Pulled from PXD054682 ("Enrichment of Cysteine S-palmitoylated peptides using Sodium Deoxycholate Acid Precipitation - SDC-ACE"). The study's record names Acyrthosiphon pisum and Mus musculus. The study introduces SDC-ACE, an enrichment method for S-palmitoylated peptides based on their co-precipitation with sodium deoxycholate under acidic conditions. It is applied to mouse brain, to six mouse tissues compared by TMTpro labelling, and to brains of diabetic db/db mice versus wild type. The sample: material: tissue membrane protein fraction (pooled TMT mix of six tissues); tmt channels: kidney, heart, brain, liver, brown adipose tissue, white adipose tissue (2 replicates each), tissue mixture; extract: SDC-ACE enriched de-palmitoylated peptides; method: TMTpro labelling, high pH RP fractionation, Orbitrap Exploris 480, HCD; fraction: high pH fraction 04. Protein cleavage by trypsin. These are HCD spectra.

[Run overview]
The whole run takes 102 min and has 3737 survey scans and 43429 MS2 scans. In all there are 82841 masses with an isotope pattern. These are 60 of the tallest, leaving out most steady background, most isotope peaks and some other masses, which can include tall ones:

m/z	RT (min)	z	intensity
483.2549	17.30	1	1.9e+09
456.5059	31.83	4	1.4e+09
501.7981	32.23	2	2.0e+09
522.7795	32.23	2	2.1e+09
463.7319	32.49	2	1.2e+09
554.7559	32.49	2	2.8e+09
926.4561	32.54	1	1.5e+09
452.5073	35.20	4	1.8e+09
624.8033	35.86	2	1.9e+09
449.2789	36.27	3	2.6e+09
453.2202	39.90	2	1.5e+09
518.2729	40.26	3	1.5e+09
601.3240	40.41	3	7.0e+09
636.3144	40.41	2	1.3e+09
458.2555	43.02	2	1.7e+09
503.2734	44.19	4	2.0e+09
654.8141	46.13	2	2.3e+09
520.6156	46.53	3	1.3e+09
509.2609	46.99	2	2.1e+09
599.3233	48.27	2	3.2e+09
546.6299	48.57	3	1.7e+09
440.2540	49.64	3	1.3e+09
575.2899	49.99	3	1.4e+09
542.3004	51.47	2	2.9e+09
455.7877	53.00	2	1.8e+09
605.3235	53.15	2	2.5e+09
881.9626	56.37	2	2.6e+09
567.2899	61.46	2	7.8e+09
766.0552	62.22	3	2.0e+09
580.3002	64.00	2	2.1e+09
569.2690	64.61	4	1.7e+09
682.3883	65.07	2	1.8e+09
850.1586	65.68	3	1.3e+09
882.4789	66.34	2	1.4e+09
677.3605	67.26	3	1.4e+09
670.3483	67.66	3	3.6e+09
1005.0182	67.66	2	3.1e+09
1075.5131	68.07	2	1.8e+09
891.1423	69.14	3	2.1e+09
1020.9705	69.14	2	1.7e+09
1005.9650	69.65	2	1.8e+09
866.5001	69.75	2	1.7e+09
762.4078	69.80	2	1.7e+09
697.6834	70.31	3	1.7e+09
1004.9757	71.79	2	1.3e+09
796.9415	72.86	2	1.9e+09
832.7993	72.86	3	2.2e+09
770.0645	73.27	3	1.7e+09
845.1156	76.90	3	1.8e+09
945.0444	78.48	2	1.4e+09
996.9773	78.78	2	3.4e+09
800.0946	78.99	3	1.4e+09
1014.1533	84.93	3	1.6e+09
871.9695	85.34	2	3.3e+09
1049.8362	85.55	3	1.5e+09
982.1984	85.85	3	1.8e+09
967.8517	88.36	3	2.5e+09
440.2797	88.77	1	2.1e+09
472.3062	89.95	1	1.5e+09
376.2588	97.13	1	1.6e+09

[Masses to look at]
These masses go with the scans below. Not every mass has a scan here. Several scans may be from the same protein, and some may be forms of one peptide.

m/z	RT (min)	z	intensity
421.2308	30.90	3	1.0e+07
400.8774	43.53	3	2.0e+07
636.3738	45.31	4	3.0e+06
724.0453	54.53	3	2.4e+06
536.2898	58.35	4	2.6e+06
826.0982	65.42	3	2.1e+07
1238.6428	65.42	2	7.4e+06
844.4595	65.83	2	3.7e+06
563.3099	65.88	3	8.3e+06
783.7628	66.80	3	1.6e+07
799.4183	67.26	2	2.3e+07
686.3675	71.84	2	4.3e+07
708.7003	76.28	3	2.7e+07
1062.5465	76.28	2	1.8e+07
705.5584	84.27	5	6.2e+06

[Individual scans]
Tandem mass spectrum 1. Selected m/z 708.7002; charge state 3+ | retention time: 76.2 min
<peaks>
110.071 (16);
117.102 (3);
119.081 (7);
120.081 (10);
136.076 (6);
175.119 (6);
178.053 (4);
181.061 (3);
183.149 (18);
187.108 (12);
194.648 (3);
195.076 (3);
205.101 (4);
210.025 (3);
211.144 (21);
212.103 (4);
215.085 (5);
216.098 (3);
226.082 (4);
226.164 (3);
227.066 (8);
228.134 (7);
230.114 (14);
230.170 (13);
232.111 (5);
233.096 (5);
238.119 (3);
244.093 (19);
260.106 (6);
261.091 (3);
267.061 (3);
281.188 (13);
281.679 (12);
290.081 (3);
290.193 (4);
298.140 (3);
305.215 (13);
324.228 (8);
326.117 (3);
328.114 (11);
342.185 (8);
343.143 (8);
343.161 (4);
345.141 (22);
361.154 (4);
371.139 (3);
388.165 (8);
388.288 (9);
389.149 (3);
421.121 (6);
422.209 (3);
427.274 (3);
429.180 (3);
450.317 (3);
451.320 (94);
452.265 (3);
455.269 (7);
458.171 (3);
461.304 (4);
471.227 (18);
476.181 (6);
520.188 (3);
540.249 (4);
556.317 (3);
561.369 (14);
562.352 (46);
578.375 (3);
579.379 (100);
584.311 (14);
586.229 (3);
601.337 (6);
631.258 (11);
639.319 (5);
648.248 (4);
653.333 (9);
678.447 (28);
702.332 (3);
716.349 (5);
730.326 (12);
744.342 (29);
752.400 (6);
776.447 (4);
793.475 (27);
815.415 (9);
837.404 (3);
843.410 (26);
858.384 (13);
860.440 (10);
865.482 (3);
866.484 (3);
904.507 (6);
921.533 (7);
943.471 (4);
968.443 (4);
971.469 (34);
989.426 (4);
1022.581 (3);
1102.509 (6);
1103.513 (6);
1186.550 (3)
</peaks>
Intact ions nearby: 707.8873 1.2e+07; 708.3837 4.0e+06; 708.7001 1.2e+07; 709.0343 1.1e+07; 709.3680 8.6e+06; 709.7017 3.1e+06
Suggested sequence: LPLMEC(cam)VQMTQDVQK(tmtpro) (prob. 0.99)
From: ATP-dependent 6-phosphofructokinase, platelet type (Pfkp, Q9WUA3)
Assigned peaks:
579.379,y2
451.320,y1
562.352,y2-NH3
971.469,b8
744.342,b6
678.447,y3
793.475,y4
843.410,b7
345.141,int. TQD
211.144,b2
244.093,int. QD
183.149,a2
471.227,int. PLME
584.311,b5
230.114,int. TQ
561.369,y2-H2O
305.215,cleaved tag
730.326,int. PLMEC(cam)V
281.679,y2-NH3 2+
631.258,int. PLMEC(cam)
815.415,a7
342.185,int. PLM
324.228,b3
388.165,int. C(cam)VQ
343.143,int. QMT-H2O
228.134,int. VQ
455.269,b4
921.533,y5
904.507,y5-NH3
476.181,int. MTQD
421.121,int. MEC(cam)
1103.513,b9 M+1
1102.509,b9
260.106,int. C(cam)V
233.096,int. MT
215.085,int. MT-H2O
232.111,int. C(cam)V-CO
716.349,a6
776.447,y4-NH3
361.154,int. QMT
205.101,int. MT-CO
212.103,int. TQ-H2O
290.193,y2 2+
343.161,int. QDV
943.471,a8
226.164,y1 2+
371.139,int. EC(cam)V-H2O
261.091,int. ME
556.317,a5
427.274,a4
520.188,int. MEC(cam)V
290.081,int. EC(cam)
389.149,int. EC(cam)V
452.265,y5-H2O 2+
1022.581,y6
216.098,int. QD-CO

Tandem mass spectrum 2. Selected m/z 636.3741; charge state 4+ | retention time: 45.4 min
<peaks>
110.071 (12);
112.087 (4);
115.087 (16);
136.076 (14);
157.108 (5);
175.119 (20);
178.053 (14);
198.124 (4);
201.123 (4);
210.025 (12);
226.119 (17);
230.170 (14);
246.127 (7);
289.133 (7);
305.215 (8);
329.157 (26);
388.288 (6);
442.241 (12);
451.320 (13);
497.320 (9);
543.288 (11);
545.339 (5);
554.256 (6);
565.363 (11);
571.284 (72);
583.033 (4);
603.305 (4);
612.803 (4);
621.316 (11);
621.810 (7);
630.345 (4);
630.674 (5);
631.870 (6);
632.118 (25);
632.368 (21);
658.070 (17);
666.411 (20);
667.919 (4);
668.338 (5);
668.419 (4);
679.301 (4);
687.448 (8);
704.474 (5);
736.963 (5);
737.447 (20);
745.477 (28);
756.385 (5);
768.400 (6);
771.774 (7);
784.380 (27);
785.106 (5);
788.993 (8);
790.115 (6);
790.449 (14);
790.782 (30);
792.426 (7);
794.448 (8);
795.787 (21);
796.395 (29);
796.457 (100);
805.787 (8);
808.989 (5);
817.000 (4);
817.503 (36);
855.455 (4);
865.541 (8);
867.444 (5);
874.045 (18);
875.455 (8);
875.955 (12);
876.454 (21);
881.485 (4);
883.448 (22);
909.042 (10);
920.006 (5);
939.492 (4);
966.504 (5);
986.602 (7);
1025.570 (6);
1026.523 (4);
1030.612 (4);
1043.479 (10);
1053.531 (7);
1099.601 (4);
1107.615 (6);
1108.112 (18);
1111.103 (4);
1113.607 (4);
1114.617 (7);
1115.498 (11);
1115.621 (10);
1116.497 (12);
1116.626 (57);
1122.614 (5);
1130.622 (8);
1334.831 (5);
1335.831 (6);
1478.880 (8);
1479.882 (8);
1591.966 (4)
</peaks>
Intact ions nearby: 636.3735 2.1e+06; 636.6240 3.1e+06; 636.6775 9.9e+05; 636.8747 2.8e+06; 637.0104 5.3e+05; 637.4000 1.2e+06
Suggested sequence: RGDLEPQLGSPQQK(tmtpro)PK(tmtpro)R (prob. 0.99)
From: von Willebrand factor A domain-containing protein 8 (Vwa8, Q8CC88)
Assigned peaks:
571.284,b5
817.503,y9 2+
796.395,b7
745.477,y7 2+
329.157,b3
632.118,prec-NH3 4+
632.368,prec-NH3 4+ M+1
175.119,y1
874.045,y10 2+
658.070,y12 3+
442.241,b4
543.288,a5
497.320,y7 3+
305.215,cleaved tag
788.993,y8 2+
687.448,y3-NH3
1053.531,b10
986.602,y12 2+
631.870,prec-H2O 4+
768.400,a7
554.256,b5-NH3
157.108,y1-H2O
808.989,y9-NH3 2+
668.338,b6
966.504,b9
545.339,y9 3+
704.474,y3
736.963,y7-NH3 2+
920.006,b14 2+
583.033,y10 3+
112.087,imm R-NH3

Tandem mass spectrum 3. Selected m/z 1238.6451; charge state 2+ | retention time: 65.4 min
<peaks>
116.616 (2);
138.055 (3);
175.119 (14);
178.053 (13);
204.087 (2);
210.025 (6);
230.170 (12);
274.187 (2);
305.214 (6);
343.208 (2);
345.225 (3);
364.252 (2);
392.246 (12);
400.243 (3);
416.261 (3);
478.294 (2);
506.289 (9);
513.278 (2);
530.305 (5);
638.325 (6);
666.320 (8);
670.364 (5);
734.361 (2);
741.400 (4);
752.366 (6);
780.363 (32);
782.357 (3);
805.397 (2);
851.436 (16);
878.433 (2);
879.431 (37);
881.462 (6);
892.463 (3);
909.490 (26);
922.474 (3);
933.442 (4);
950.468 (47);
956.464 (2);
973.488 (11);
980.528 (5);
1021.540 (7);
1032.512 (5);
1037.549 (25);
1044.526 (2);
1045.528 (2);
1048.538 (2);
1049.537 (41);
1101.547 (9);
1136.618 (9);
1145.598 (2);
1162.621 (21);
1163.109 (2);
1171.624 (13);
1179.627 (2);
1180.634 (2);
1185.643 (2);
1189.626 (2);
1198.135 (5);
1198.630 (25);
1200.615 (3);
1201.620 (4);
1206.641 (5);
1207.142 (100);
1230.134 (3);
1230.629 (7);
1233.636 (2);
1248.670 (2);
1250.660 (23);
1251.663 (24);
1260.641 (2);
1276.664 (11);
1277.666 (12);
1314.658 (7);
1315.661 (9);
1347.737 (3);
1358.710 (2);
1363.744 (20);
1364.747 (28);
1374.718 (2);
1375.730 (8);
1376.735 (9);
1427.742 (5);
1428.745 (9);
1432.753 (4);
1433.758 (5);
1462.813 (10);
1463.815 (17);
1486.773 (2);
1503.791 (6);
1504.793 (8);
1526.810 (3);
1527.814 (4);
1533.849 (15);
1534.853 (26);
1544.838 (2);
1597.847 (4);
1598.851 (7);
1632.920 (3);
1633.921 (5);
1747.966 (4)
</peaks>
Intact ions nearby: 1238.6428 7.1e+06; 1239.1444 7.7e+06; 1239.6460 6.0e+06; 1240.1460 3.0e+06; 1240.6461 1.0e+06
Suggested sequence: (tmtpro)-SNC(cam)NVAVINVGAPAAGM(ox)NAAVR (prob. 0.99)
From: ATP-dependent 6-phosphofructokinase, platelet type (Pfkp, Q9WUA3)
Assigned peaks:
950.468,b6
1049.537,b7
879.431,b5
780.363,b4
1364.747,y15-CH4SO M+1
909.490,y10-CH4SO
1534.853,y17-CH4SO M+1
1037.549,y12-CH4SO
1251.663,y14-CH4SO M+1
1250.660,y14-CH4SO
1162.621,b8
1363.744,y15-CH4SO
1463.815,y16-CH4SO M+1
851.436,a5
1533.849,y17-CH4SO
175.119,y1
392.246,b1
1277.666,b9 M+1
973.488,y10
1276.664,b9
1462.813,y16-CH4SO
1376.735,b10 M+1
1101.547,y12
1428.745,y15 M+1
1315.661,y14 M+1
506.289,b2
1136.618,y13-CH4SO
1504.793,b12 M+1
666.320,b3
1375.730,b10
1230.629,prec-NH3 2+ M+1
1021.540,a7
1314.658,y14
638.325,a3
305.214,cleaved tag
752.366,a4
1503.791,b12
1427.742,y15
530.305,y5
1433.758,b11 M+1
1206.641,prec-CH4SO 2+
670.364,y7-CH4SO
1032.512,b7-NH3
980.528,y11-CH4SO
741.400,y8-CH4SO
1527.814,y16 M+1
933.442,b6-NH3
1432.753,b11
1201.620,y13 M+1
1597.847,y17
1200.615,y13
922.474,a6
416.261,y4
1347.737,a10
1632.920,y18-CH4SO
345.225,y3
1526.810,y16
1230.134,prec-NH3 2+
734.361,y7
1145.598,b8-NH3
364.252,a1
513.278,y5-NH3
1045.528,y11 M+1
1044.526,y11
274.187,y2
805.397,y8
956.464,y10-NH3
1358.710,b10-NH3
1486.773,b12-NH3
1248.670,a9
478.294,a2

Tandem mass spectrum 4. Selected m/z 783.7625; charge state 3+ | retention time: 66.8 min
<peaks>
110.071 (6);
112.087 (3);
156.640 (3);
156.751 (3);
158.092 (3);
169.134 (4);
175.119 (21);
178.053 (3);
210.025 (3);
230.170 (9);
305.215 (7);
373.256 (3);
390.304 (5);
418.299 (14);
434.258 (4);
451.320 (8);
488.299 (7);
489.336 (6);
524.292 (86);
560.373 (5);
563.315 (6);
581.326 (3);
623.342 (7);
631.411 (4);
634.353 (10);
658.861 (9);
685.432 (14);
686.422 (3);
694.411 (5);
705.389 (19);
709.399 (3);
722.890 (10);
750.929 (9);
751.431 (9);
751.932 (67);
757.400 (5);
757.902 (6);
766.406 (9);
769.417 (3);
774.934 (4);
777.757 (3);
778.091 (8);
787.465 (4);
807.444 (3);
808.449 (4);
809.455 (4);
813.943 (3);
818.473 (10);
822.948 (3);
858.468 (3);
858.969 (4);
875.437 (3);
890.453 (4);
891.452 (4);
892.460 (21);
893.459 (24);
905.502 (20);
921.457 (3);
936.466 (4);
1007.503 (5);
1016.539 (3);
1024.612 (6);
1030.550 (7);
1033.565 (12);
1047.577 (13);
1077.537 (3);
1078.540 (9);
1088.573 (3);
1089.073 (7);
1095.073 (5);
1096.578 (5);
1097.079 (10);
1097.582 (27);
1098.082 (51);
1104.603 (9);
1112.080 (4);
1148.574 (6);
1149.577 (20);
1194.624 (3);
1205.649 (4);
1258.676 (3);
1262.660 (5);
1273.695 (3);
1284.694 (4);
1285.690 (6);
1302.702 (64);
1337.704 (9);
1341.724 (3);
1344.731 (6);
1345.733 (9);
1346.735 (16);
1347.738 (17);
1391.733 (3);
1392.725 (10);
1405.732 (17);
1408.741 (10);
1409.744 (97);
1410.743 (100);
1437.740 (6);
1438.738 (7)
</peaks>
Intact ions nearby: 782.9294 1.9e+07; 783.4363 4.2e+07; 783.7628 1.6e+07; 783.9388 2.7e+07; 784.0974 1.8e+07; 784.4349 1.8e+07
Suggested sequence: (tmtpro)-LRETQDPTAQSLAASLSTR (prob. 0.99)
From: von Willebrand factor A domain-containing protein 8 (Vwa8, Q8CC88)
Assigned peaks:
524.292,b6 2+
1302.702,y13
175.119,y1
905.502,y9
705.389,y7
685.432,b3-H2O
418.299,b1
1047.577,b6
1033.565,y10
818.473,y8
722.890,b10 2+
634.353,y6
1104.603,y11
766.406,b11 2+
658.861,b9 2+
778.091,prec-NH3 3+
623.342,b8 2+
305.215,cleaved tag
1030.550,b6-NH3
563.315,y5
757.902,b11-H2O 2+ M+1
757.400,b11-H2O 2+
390.304,a1
858.969,b13 2+ M+1
787.465,b4-NH3
1284.694,y13-H2O
1205.649,y12
822.948,b12 2+
858.468,b13 2+
158.092,y1-NH3
813.943,b12-H2O 2+
686.422,b3-NH3
1016.539,y10-NH3
112.087,imm R-NH3
777.757,prec-H2O 3+

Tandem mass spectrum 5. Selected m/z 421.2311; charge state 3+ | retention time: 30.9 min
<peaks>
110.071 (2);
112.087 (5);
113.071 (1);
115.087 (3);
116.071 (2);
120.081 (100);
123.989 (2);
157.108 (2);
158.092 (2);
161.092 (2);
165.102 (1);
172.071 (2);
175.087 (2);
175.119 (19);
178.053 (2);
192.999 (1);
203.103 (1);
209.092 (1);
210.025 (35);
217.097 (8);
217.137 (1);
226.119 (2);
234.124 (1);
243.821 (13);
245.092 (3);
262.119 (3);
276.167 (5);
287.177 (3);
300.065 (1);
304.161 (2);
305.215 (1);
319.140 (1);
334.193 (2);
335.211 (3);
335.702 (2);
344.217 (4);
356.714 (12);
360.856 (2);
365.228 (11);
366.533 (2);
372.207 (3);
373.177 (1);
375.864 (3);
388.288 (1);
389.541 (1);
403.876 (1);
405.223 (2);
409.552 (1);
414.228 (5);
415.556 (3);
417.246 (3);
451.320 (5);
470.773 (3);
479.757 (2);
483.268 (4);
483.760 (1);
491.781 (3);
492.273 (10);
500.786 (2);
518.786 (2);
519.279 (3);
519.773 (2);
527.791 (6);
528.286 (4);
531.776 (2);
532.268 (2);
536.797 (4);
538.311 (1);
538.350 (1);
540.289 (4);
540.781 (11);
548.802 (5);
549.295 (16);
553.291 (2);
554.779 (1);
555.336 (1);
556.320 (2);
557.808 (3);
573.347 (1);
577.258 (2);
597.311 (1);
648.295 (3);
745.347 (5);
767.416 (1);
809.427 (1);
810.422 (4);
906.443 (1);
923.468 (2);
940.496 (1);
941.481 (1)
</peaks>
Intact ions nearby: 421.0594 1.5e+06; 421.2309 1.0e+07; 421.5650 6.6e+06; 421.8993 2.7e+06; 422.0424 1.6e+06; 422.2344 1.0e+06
Suggested sequence: FNGVDRRLER (prob. 0.99)
From: von Willebrand factor A domain-containing protein 8 (Vwa8, Q8CC88)
Assigned peaks:
120.081,imm F
175.119,y1
549.295,y9-NH3 2+
356.714,y5-NH3 2+
365.228,y5 2+
492.273,y8-NH3 2+
548.802,y9-H2O 2+
414.228,y6-NH3 2+
112.087,imm R-NH3
557.808,y9 2+
417.246,y3
287.177,y4 2+
415.556,prec-NH3 3+
491.781,y8-H2O 2+
262.119,b2
372.207,y9 3+
245.092,b2-NH3
157.108,y1-H2O
172.071,int. NG
500.786,y8 2+
334.193,y8 3+
158.092,y1-NH3
556.320,y4-NH3
304.161,y2
319.140,b3
234.124,a2
555.336,y4-H2O
573.347,y4

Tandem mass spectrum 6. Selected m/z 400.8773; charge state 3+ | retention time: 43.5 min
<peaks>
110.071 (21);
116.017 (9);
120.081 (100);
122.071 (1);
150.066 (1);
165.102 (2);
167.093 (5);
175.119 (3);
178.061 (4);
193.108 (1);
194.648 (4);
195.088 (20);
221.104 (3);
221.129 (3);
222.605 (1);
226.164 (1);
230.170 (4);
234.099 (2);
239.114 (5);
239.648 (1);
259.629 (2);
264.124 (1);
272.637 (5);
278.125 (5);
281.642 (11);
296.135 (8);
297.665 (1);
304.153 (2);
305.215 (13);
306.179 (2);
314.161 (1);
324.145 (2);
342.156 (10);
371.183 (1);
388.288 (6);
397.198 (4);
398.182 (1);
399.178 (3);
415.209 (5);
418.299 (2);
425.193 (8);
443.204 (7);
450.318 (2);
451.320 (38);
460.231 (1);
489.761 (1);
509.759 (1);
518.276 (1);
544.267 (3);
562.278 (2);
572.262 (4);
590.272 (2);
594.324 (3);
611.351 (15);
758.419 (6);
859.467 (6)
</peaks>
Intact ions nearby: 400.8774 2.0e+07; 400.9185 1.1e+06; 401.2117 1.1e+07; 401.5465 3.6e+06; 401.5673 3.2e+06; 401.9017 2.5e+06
Suggested sequence: FGHTFC(cam)K(tmtpro) (prob. 0.90)
From: Transcriptional activator protein Pur-alpha (Pura, P42669)
Assigned peaks:
120.081,imm F
451.320,y1
110.071,imm H
195.088,int. GH
611.351,y2
305.215,cleaved tag
342.156,b3
296.135,int. GHT
425.193,b4-H2O
443.204,b4
859.467,y4
758.419,y3
167.093,int. GH-CO
415.209,a4
239.114,int. HT
278.125,int. GHT-H2O
572.262,b5-H2O
221.104,int. HT-H2O
594.324,y2-NH3
590.272,b5
562.278,a5
324.145,b3-H2O
306.179,y2 2+
226.164,y1 2+
314.161,a3
518.276,y6-H2O 2+
489.761,y5-H2O 2+
297.665,y2-NH3 2+

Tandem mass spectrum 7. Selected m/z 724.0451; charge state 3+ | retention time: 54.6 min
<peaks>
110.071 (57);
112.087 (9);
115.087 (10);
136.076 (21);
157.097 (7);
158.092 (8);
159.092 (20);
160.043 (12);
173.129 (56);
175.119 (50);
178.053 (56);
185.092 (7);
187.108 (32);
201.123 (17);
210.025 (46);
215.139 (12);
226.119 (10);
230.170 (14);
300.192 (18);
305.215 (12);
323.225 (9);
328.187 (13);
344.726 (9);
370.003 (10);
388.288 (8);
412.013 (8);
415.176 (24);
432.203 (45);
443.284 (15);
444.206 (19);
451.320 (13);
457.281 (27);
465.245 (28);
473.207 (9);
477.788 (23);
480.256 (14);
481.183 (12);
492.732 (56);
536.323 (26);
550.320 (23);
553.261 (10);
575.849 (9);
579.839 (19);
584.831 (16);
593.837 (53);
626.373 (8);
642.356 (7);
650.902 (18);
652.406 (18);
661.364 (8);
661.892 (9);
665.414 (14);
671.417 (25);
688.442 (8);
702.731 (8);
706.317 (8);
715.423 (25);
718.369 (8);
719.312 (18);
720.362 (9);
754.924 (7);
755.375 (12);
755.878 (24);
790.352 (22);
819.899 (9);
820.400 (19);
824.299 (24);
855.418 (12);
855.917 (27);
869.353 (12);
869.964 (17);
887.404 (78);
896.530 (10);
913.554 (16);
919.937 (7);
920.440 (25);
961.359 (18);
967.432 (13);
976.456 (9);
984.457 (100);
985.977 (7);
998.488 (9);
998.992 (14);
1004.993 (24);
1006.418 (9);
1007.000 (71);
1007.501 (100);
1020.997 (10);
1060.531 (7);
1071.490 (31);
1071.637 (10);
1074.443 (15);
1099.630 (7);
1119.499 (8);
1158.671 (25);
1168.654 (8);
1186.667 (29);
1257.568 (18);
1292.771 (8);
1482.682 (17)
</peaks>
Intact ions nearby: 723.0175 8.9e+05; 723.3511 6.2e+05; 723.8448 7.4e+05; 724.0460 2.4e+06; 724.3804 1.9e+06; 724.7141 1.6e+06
Suggested sequence: (tmtpro)-RVQPQWSPPAGTEPC(cam)R (prob. 0.99)
From: Cysteine--tRNA ligase, cytoplasmic (Cars1, Q9ER72)
Assigned peaks:
984.457,y9
887.404,y8
492.732,y9 2+
593.837,b7 2+
175.119,y1
432.203,y3
1071.490,y10
1186.667,b7
457.281,b5 2+
671.417,b3-NH3
1158.671,a7
415.176,y3-NH3
550.320,b6 2+
790.352,y7
159.092,imm W
444.206,y8 2+
719.312,y6
1257.568,y11
869.964,b13 2+
1482.682,y13
913.554,b5
584.831,b7-H2O 2+
967.432,y9-NH3
305.215,cleaved tag
226.119,int. PAG
1071.637,a6
896.530,b5-NH3
553.261,int. PPAGTE
344.726,b3 2+
112.087,imm R-NH3
1168.654,b7-H2O
718.369,prec-NH3 3+
158.092,y1-NH3
688.442,b3
642.356,b8 2+
1099.630,b6
754.924,b11 2+

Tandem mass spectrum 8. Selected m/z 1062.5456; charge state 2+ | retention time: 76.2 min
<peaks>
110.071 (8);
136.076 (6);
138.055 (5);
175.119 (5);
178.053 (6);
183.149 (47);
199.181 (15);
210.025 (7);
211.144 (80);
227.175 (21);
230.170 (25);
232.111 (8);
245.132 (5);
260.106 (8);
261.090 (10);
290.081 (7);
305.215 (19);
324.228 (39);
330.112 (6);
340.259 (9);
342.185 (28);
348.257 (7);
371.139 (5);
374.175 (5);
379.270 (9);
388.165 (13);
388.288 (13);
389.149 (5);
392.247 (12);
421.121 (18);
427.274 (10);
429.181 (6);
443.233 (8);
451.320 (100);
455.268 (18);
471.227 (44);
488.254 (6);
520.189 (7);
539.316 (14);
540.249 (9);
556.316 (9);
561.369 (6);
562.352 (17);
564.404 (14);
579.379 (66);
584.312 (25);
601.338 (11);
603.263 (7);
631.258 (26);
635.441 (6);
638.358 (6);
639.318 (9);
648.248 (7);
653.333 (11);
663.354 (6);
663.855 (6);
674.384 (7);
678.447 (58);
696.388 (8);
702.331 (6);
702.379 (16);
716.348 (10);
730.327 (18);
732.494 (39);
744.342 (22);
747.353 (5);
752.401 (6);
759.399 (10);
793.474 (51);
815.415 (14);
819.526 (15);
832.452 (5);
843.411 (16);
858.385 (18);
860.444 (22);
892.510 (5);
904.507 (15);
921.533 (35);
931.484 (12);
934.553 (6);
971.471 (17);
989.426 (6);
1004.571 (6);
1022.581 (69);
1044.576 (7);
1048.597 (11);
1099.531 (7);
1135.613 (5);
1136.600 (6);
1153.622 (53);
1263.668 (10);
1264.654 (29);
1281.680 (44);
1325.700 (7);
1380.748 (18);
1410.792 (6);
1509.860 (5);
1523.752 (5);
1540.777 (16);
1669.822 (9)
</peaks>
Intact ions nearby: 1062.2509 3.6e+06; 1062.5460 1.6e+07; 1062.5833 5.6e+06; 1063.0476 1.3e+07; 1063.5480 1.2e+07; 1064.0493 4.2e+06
Same neutral mass as scan 1, at another charge and at about the same time. Recurring here: scan 1's b7, b8, y1, y2, y3, y4, y5 and y6.
Suggested sequence: LPLMEC(cam)VQMTQDVQK(tmtpro) (prob. 0.99)
From: ATP-dependent 6-phosphofructokinase, platelet type (Pfkp, Q9WUA3)
Assigned peaks:
451.320,y1
211.144,b2
1022.581,y6
579.379,y2
678.447,y3
1153.622,y7
793.474,y4
183.149,a2
471.227,int. PLME
1281.680,y8
324.228,b3
921.533,y5
1264.654,y8-NH3
342.185,int. PLM
631.258,int. PLMEC(cam)
584.312,b5
744.342,b6
305.215,cleaved tag
1380.748,y9
421.121,int. MEC(cam)
730.327,int. PLMEC(cam)V
455.268,b4
562.352,y2-NH3
971.471,b8
843.411,b7
1540.777,y10
904.507,y5-NH3
815.415,a7
388.165,int. C(cam)VQ
427.274,a4
1263.668,y8-H2O
261.090,int. ME
716.348,a6
1669.822,y11
556.316,a5
260.106,int. C(cam)V
232.111,int. C(cam)V-CO
290.081,int. EC(cam)
520.189,int. MEC(cam)V
561.369,y2-H2O
1136.600,y7-NH3
1004.571,y6-H2O
374.175,int. LME
389.149,int. EC(cam)V
245.132,int. LM
1135.613,y7-H2O
371.139,int. EC(cam)V-H2O
1523.752,y10-NH3

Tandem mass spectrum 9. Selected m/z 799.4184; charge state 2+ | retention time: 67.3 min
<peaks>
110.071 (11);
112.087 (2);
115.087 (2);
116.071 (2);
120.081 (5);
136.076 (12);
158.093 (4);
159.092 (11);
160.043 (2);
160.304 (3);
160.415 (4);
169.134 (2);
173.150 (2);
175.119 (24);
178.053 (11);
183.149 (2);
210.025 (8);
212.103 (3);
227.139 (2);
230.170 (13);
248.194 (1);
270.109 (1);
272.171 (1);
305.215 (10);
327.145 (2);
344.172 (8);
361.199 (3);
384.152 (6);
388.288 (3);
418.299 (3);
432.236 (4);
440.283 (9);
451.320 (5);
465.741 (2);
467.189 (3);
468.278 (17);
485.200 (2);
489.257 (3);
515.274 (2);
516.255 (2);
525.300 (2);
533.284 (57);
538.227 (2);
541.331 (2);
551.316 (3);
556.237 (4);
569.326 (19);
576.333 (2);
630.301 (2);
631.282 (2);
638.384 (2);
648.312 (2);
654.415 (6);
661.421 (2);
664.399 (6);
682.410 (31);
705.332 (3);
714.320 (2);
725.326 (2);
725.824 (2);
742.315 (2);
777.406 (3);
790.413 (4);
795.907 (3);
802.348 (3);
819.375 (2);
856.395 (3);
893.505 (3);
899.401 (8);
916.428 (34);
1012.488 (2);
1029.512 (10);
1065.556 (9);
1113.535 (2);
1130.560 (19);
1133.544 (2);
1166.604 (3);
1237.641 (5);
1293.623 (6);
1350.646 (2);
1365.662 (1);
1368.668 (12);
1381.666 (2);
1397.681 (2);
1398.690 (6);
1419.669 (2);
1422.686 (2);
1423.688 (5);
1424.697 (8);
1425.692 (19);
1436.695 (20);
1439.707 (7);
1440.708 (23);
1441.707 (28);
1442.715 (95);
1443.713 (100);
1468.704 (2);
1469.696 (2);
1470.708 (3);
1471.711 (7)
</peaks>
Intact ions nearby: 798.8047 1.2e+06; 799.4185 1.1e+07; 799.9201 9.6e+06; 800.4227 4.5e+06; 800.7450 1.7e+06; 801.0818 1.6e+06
Suggested sequence: (tmtpro)-YTLPNGDTAWR (prob. 0.99)
From: von Willebrand factor A domain-containing protein 8 (Vwa8, Q8CC88)
Assigned peaks:
533.284,y4
916.428,y8
682.410,b3
175.119,y1
1130.560,y10
569.326,b2
468.278,b1
136.076,imm Y
159.092,imm W
1029.512,y9
305.215,cleaved tag
440.283,a1
1065.556,b7
899.401,y8-NH3
344.172,y2-NH3
384.152,int. PNGD
654.415,a3
664.399,b3-H2O
1237.641,b9
158.093,y1-NH3
432.236,y3
556.237,int. PNGDTA
790.413,prec-H2O 2+
705.332,y6
802.348,y7-NH3
893.505,b5
551.316,b2-H2O
361.199,y2
1166.604,b8
648.312,y5
819.375,y7
630.301,y5-H2O
631.282,y5-NH3
485.200,int. PNGDT
541.331,a2
112.087,imm R-NH3
1012.488,y9-NH3
515.274,y4-H2O
1113.535,y10-NH3
516.255,y4-NH3

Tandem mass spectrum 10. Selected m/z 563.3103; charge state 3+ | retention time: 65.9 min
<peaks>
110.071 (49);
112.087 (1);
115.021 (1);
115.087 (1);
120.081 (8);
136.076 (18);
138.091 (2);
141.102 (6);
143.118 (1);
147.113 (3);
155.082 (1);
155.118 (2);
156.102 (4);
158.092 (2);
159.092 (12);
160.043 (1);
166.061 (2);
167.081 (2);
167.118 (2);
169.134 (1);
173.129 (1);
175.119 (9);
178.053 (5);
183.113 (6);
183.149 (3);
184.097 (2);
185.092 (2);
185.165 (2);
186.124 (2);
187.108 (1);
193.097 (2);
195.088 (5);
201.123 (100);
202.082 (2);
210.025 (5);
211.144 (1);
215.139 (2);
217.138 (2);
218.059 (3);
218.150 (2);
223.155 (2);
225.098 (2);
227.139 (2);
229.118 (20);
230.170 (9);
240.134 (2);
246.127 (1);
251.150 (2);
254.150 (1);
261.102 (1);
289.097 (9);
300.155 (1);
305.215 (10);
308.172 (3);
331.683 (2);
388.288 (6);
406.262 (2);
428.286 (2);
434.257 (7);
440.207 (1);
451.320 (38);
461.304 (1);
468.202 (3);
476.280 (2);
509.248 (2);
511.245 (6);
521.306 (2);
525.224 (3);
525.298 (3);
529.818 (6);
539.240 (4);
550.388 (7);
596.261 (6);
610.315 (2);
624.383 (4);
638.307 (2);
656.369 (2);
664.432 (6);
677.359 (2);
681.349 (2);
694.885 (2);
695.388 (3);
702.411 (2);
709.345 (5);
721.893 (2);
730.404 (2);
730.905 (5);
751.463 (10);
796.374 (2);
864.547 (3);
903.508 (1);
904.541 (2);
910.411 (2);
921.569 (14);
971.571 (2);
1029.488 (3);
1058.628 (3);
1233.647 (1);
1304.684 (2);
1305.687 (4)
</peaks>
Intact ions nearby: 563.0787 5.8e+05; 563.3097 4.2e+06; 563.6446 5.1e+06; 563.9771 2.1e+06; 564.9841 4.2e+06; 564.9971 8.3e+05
Suggested sequence: DLAGC(cam)IHGLSNVK(tmtpro) (prob. 0.99)
From: Isocitrate dehydrogenase [NADP], mitochondrial (Idh2, P54071)
Assigned peaks:
201.123,a2
110.071,imm H
451.320,y1
229.118,b2
921.569,y6
751.463,y4
305.215,cleaved tag
289.097,int. AGC(cam)
550.388,y2
529.818,y7 2+
664.432,y3
195.088,int. HG
1058.628,y7
864.547,y5
218.059,int. GC(cam)
308.172,int. IHG
695.388,y10 2+ M+1
468.202,int. GC(cam)IH
730.404,y11 2+
251.150,int. IH
694.885,y10 2+
721.893,y11-NH3 2+
521.306,y7-NH3 2+
904.541,y6-NH3
202.082,int. SN
223.155,int. IH-CO
300.155,b3

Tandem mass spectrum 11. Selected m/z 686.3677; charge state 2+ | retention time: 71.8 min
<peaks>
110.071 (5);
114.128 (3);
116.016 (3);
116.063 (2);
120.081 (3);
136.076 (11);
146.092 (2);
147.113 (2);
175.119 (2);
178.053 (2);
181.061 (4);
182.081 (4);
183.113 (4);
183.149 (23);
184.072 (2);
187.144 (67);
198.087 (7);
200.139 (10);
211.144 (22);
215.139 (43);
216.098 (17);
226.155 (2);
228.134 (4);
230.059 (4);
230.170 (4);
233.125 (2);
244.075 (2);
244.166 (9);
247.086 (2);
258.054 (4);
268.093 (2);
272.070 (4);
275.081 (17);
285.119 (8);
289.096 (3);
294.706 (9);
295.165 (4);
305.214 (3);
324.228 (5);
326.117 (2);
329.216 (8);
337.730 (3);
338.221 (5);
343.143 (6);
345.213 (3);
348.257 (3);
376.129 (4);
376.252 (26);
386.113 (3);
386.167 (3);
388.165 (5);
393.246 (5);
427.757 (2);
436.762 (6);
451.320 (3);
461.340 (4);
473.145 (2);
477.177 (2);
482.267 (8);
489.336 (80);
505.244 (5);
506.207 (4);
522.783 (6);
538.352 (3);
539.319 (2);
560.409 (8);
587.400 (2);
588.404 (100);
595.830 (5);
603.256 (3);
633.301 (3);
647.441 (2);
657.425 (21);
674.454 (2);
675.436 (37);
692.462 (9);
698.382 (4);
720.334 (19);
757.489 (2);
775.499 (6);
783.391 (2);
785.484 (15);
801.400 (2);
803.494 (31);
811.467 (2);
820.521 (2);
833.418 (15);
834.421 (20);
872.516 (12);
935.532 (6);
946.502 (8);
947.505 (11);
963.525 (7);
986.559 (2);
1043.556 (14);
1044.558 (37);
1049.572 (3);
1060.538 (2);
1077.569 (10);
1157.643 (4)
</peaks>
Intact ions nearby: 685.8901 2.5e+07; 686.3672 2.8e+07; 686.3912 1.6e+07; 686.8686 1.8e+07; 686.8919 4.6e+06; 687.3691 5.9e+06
Suggested sequence: (tmtpro)-ALVSQC(cam)NLY (prob. 0.99)
From: Cysteine--tRNA ligase, cytoplasmic (Cars1, Q9ER72)
Assigned peaks:
588.404,b3
489.336,b2
675.436,b4
803.494,b5
376.252,b1
657.425,b4-H2O
785.484,b5-H2O
136.076,imm Y
1077.569,b7
560.409,a3
946.502,b6-NH3
963.525,b6
775.499,a5
935.532,a6
388.165,int. C(cam)NL
295.165,y2
461.340,a2
182.081,y1
376.129,int. SQC(cam)
348.257,a1
305.214,cleaved tag
1049.572,a7
647.441,a4
1060.538,b7-NH3

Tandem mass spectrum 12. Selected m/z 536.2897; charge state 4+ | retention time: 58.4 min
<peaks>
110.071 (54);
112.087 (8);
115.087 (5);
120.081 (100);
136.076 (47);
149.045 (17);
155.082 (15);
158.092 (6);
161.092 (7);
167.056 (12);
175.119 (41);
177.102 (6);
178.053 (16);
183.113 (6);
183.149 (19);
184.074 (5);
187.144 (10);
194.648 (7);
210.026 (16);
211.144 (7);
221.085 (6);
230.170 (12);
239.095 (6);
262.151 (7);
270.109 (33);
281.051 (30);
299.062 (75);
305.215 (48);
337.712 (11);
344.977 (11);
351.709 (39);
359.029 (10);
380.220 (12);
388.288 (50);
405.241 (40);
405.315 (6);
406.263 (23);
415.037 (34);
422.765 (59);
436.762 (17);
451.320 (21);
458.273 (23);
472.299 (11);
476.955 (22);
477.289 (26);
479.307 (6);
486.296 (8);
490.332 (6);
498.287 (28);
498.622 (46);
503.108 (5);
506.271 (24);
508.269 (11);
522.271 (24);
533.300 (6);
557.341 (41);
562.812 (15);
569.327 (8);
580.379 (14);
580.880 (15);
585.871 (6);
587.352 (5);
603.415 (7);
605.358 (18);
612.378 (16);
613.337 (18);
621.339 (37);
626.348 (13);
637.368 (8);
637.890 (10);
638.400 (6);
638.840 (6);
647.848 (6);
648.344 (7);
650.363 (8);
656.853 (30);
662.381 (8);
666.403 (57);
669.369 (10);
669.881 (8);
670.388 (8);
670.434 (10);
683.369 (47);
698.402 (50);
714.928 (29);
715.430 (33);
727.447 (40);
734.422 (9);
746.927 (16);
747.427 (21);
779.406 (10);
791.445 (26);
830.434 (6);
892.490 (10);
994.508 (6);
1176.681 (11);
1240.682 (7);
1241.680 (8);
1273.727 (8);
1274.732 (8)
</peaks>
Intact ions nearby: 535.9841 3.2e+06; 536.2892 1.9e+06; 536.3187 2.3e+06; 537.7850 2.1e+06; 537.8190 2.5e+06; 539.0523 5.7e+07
Suggested sequence: (tmtpro)-TYGGFSTISDHEVIRR (prob. 0.99)
From: Tetratricopeptide repeat protein 12 (Ttc12, Q8BW49)
Assigned peaks:
120.081,imm F
110.071,imm H
305.215,cleaved tag
136.076,imm Y
683.369,b4
175.119,y1
405.241,y6 2+
656.853,y11 2+
506.271,y8 2+
406.263,b1
613.337,y10 2+
562.812,y9 2+
626.348,b3
112.087,imm R-NH3
569.327,b2
648.344,y11-NH3 2+
994.508,y8-NH3
158.092,y1-NH3
830.434,b5
647.848,y11-H2O 2+

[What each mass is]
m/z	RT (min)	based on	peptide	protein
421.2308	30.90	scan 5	FNGVDRRLER	Vwa8
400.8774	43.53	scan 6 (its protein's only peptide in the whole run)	FGHTFC(cam)K(tmtpro)	Pura (rests on one peptide)
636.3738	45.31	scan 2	RGDLEPQLGSPQQK(tmtpro)PK(tmtpro)R	Vwa8
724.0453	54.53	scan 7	(tmtpro)-RVQPQWSPPAGTEPC(cam)R	Cars1
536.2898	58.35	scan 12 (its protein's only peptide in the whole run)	(tmtpro)-TYGGFSTISDHEVIRR	Ttc12 (rests on one peptide)
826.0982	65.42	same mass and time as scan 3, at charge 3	(tmtpro)-SNC(cam)NVAVINVGAPAAGM(ox)NAAVR	Pfkp
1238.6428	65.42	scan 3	(tmtpro)-SNC(cam)NVAVINVGAPAAGM(ox)NAAVR	Pfkp
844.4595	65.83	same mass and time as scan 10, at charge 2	DLAGC(cam)IHGLSNVK(tmtpro)	Idh2
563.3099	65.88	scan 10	DLAGC(cam)IHGLSNVK(tmtpro)	Idh2
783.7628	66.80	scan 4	(tmtpro)-LRETQDPTAQSLAASLSTR	Vwa8
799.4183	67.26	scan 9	(tmtpro)-YTLPNGDTAWR	Vwa8
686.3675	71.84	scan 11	(tmtpro)-ALVSQC(cam)NLY	Cars1
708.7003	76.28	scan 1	LPLMEC(cam)VQMTQDVQK(tmtpro)	Pfkp
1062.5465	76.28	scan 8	LPLMEC(cam)VQMTQDVQK(tmtpro)	Pfkp
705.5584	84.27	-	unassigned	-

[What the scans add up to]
- Scans 1, 3 and 8: 2 peptides of ATP-dependent 6-phosphofructokinase, platelet type (Pfkp, Q9WUA3). These scans cover residues 354-368 and 408-429 of its 784 residues.
- Scans 2, 4, 5 and 9: 4 peptides of von Willebrand factor A domain-containing protein 8 (Vwa8, Q8CC88). These scans cover residues 486-496, 641-659, 1698-1714 and 1728-1737 of its 1905 residues.
- Scans 7 and 11: 2 peptides of Cysteine--tRNA ligase, cytoplasmic (Cars1, Q9ER72). These scans cover residues 96-111 and 603-611 of its 831 residues.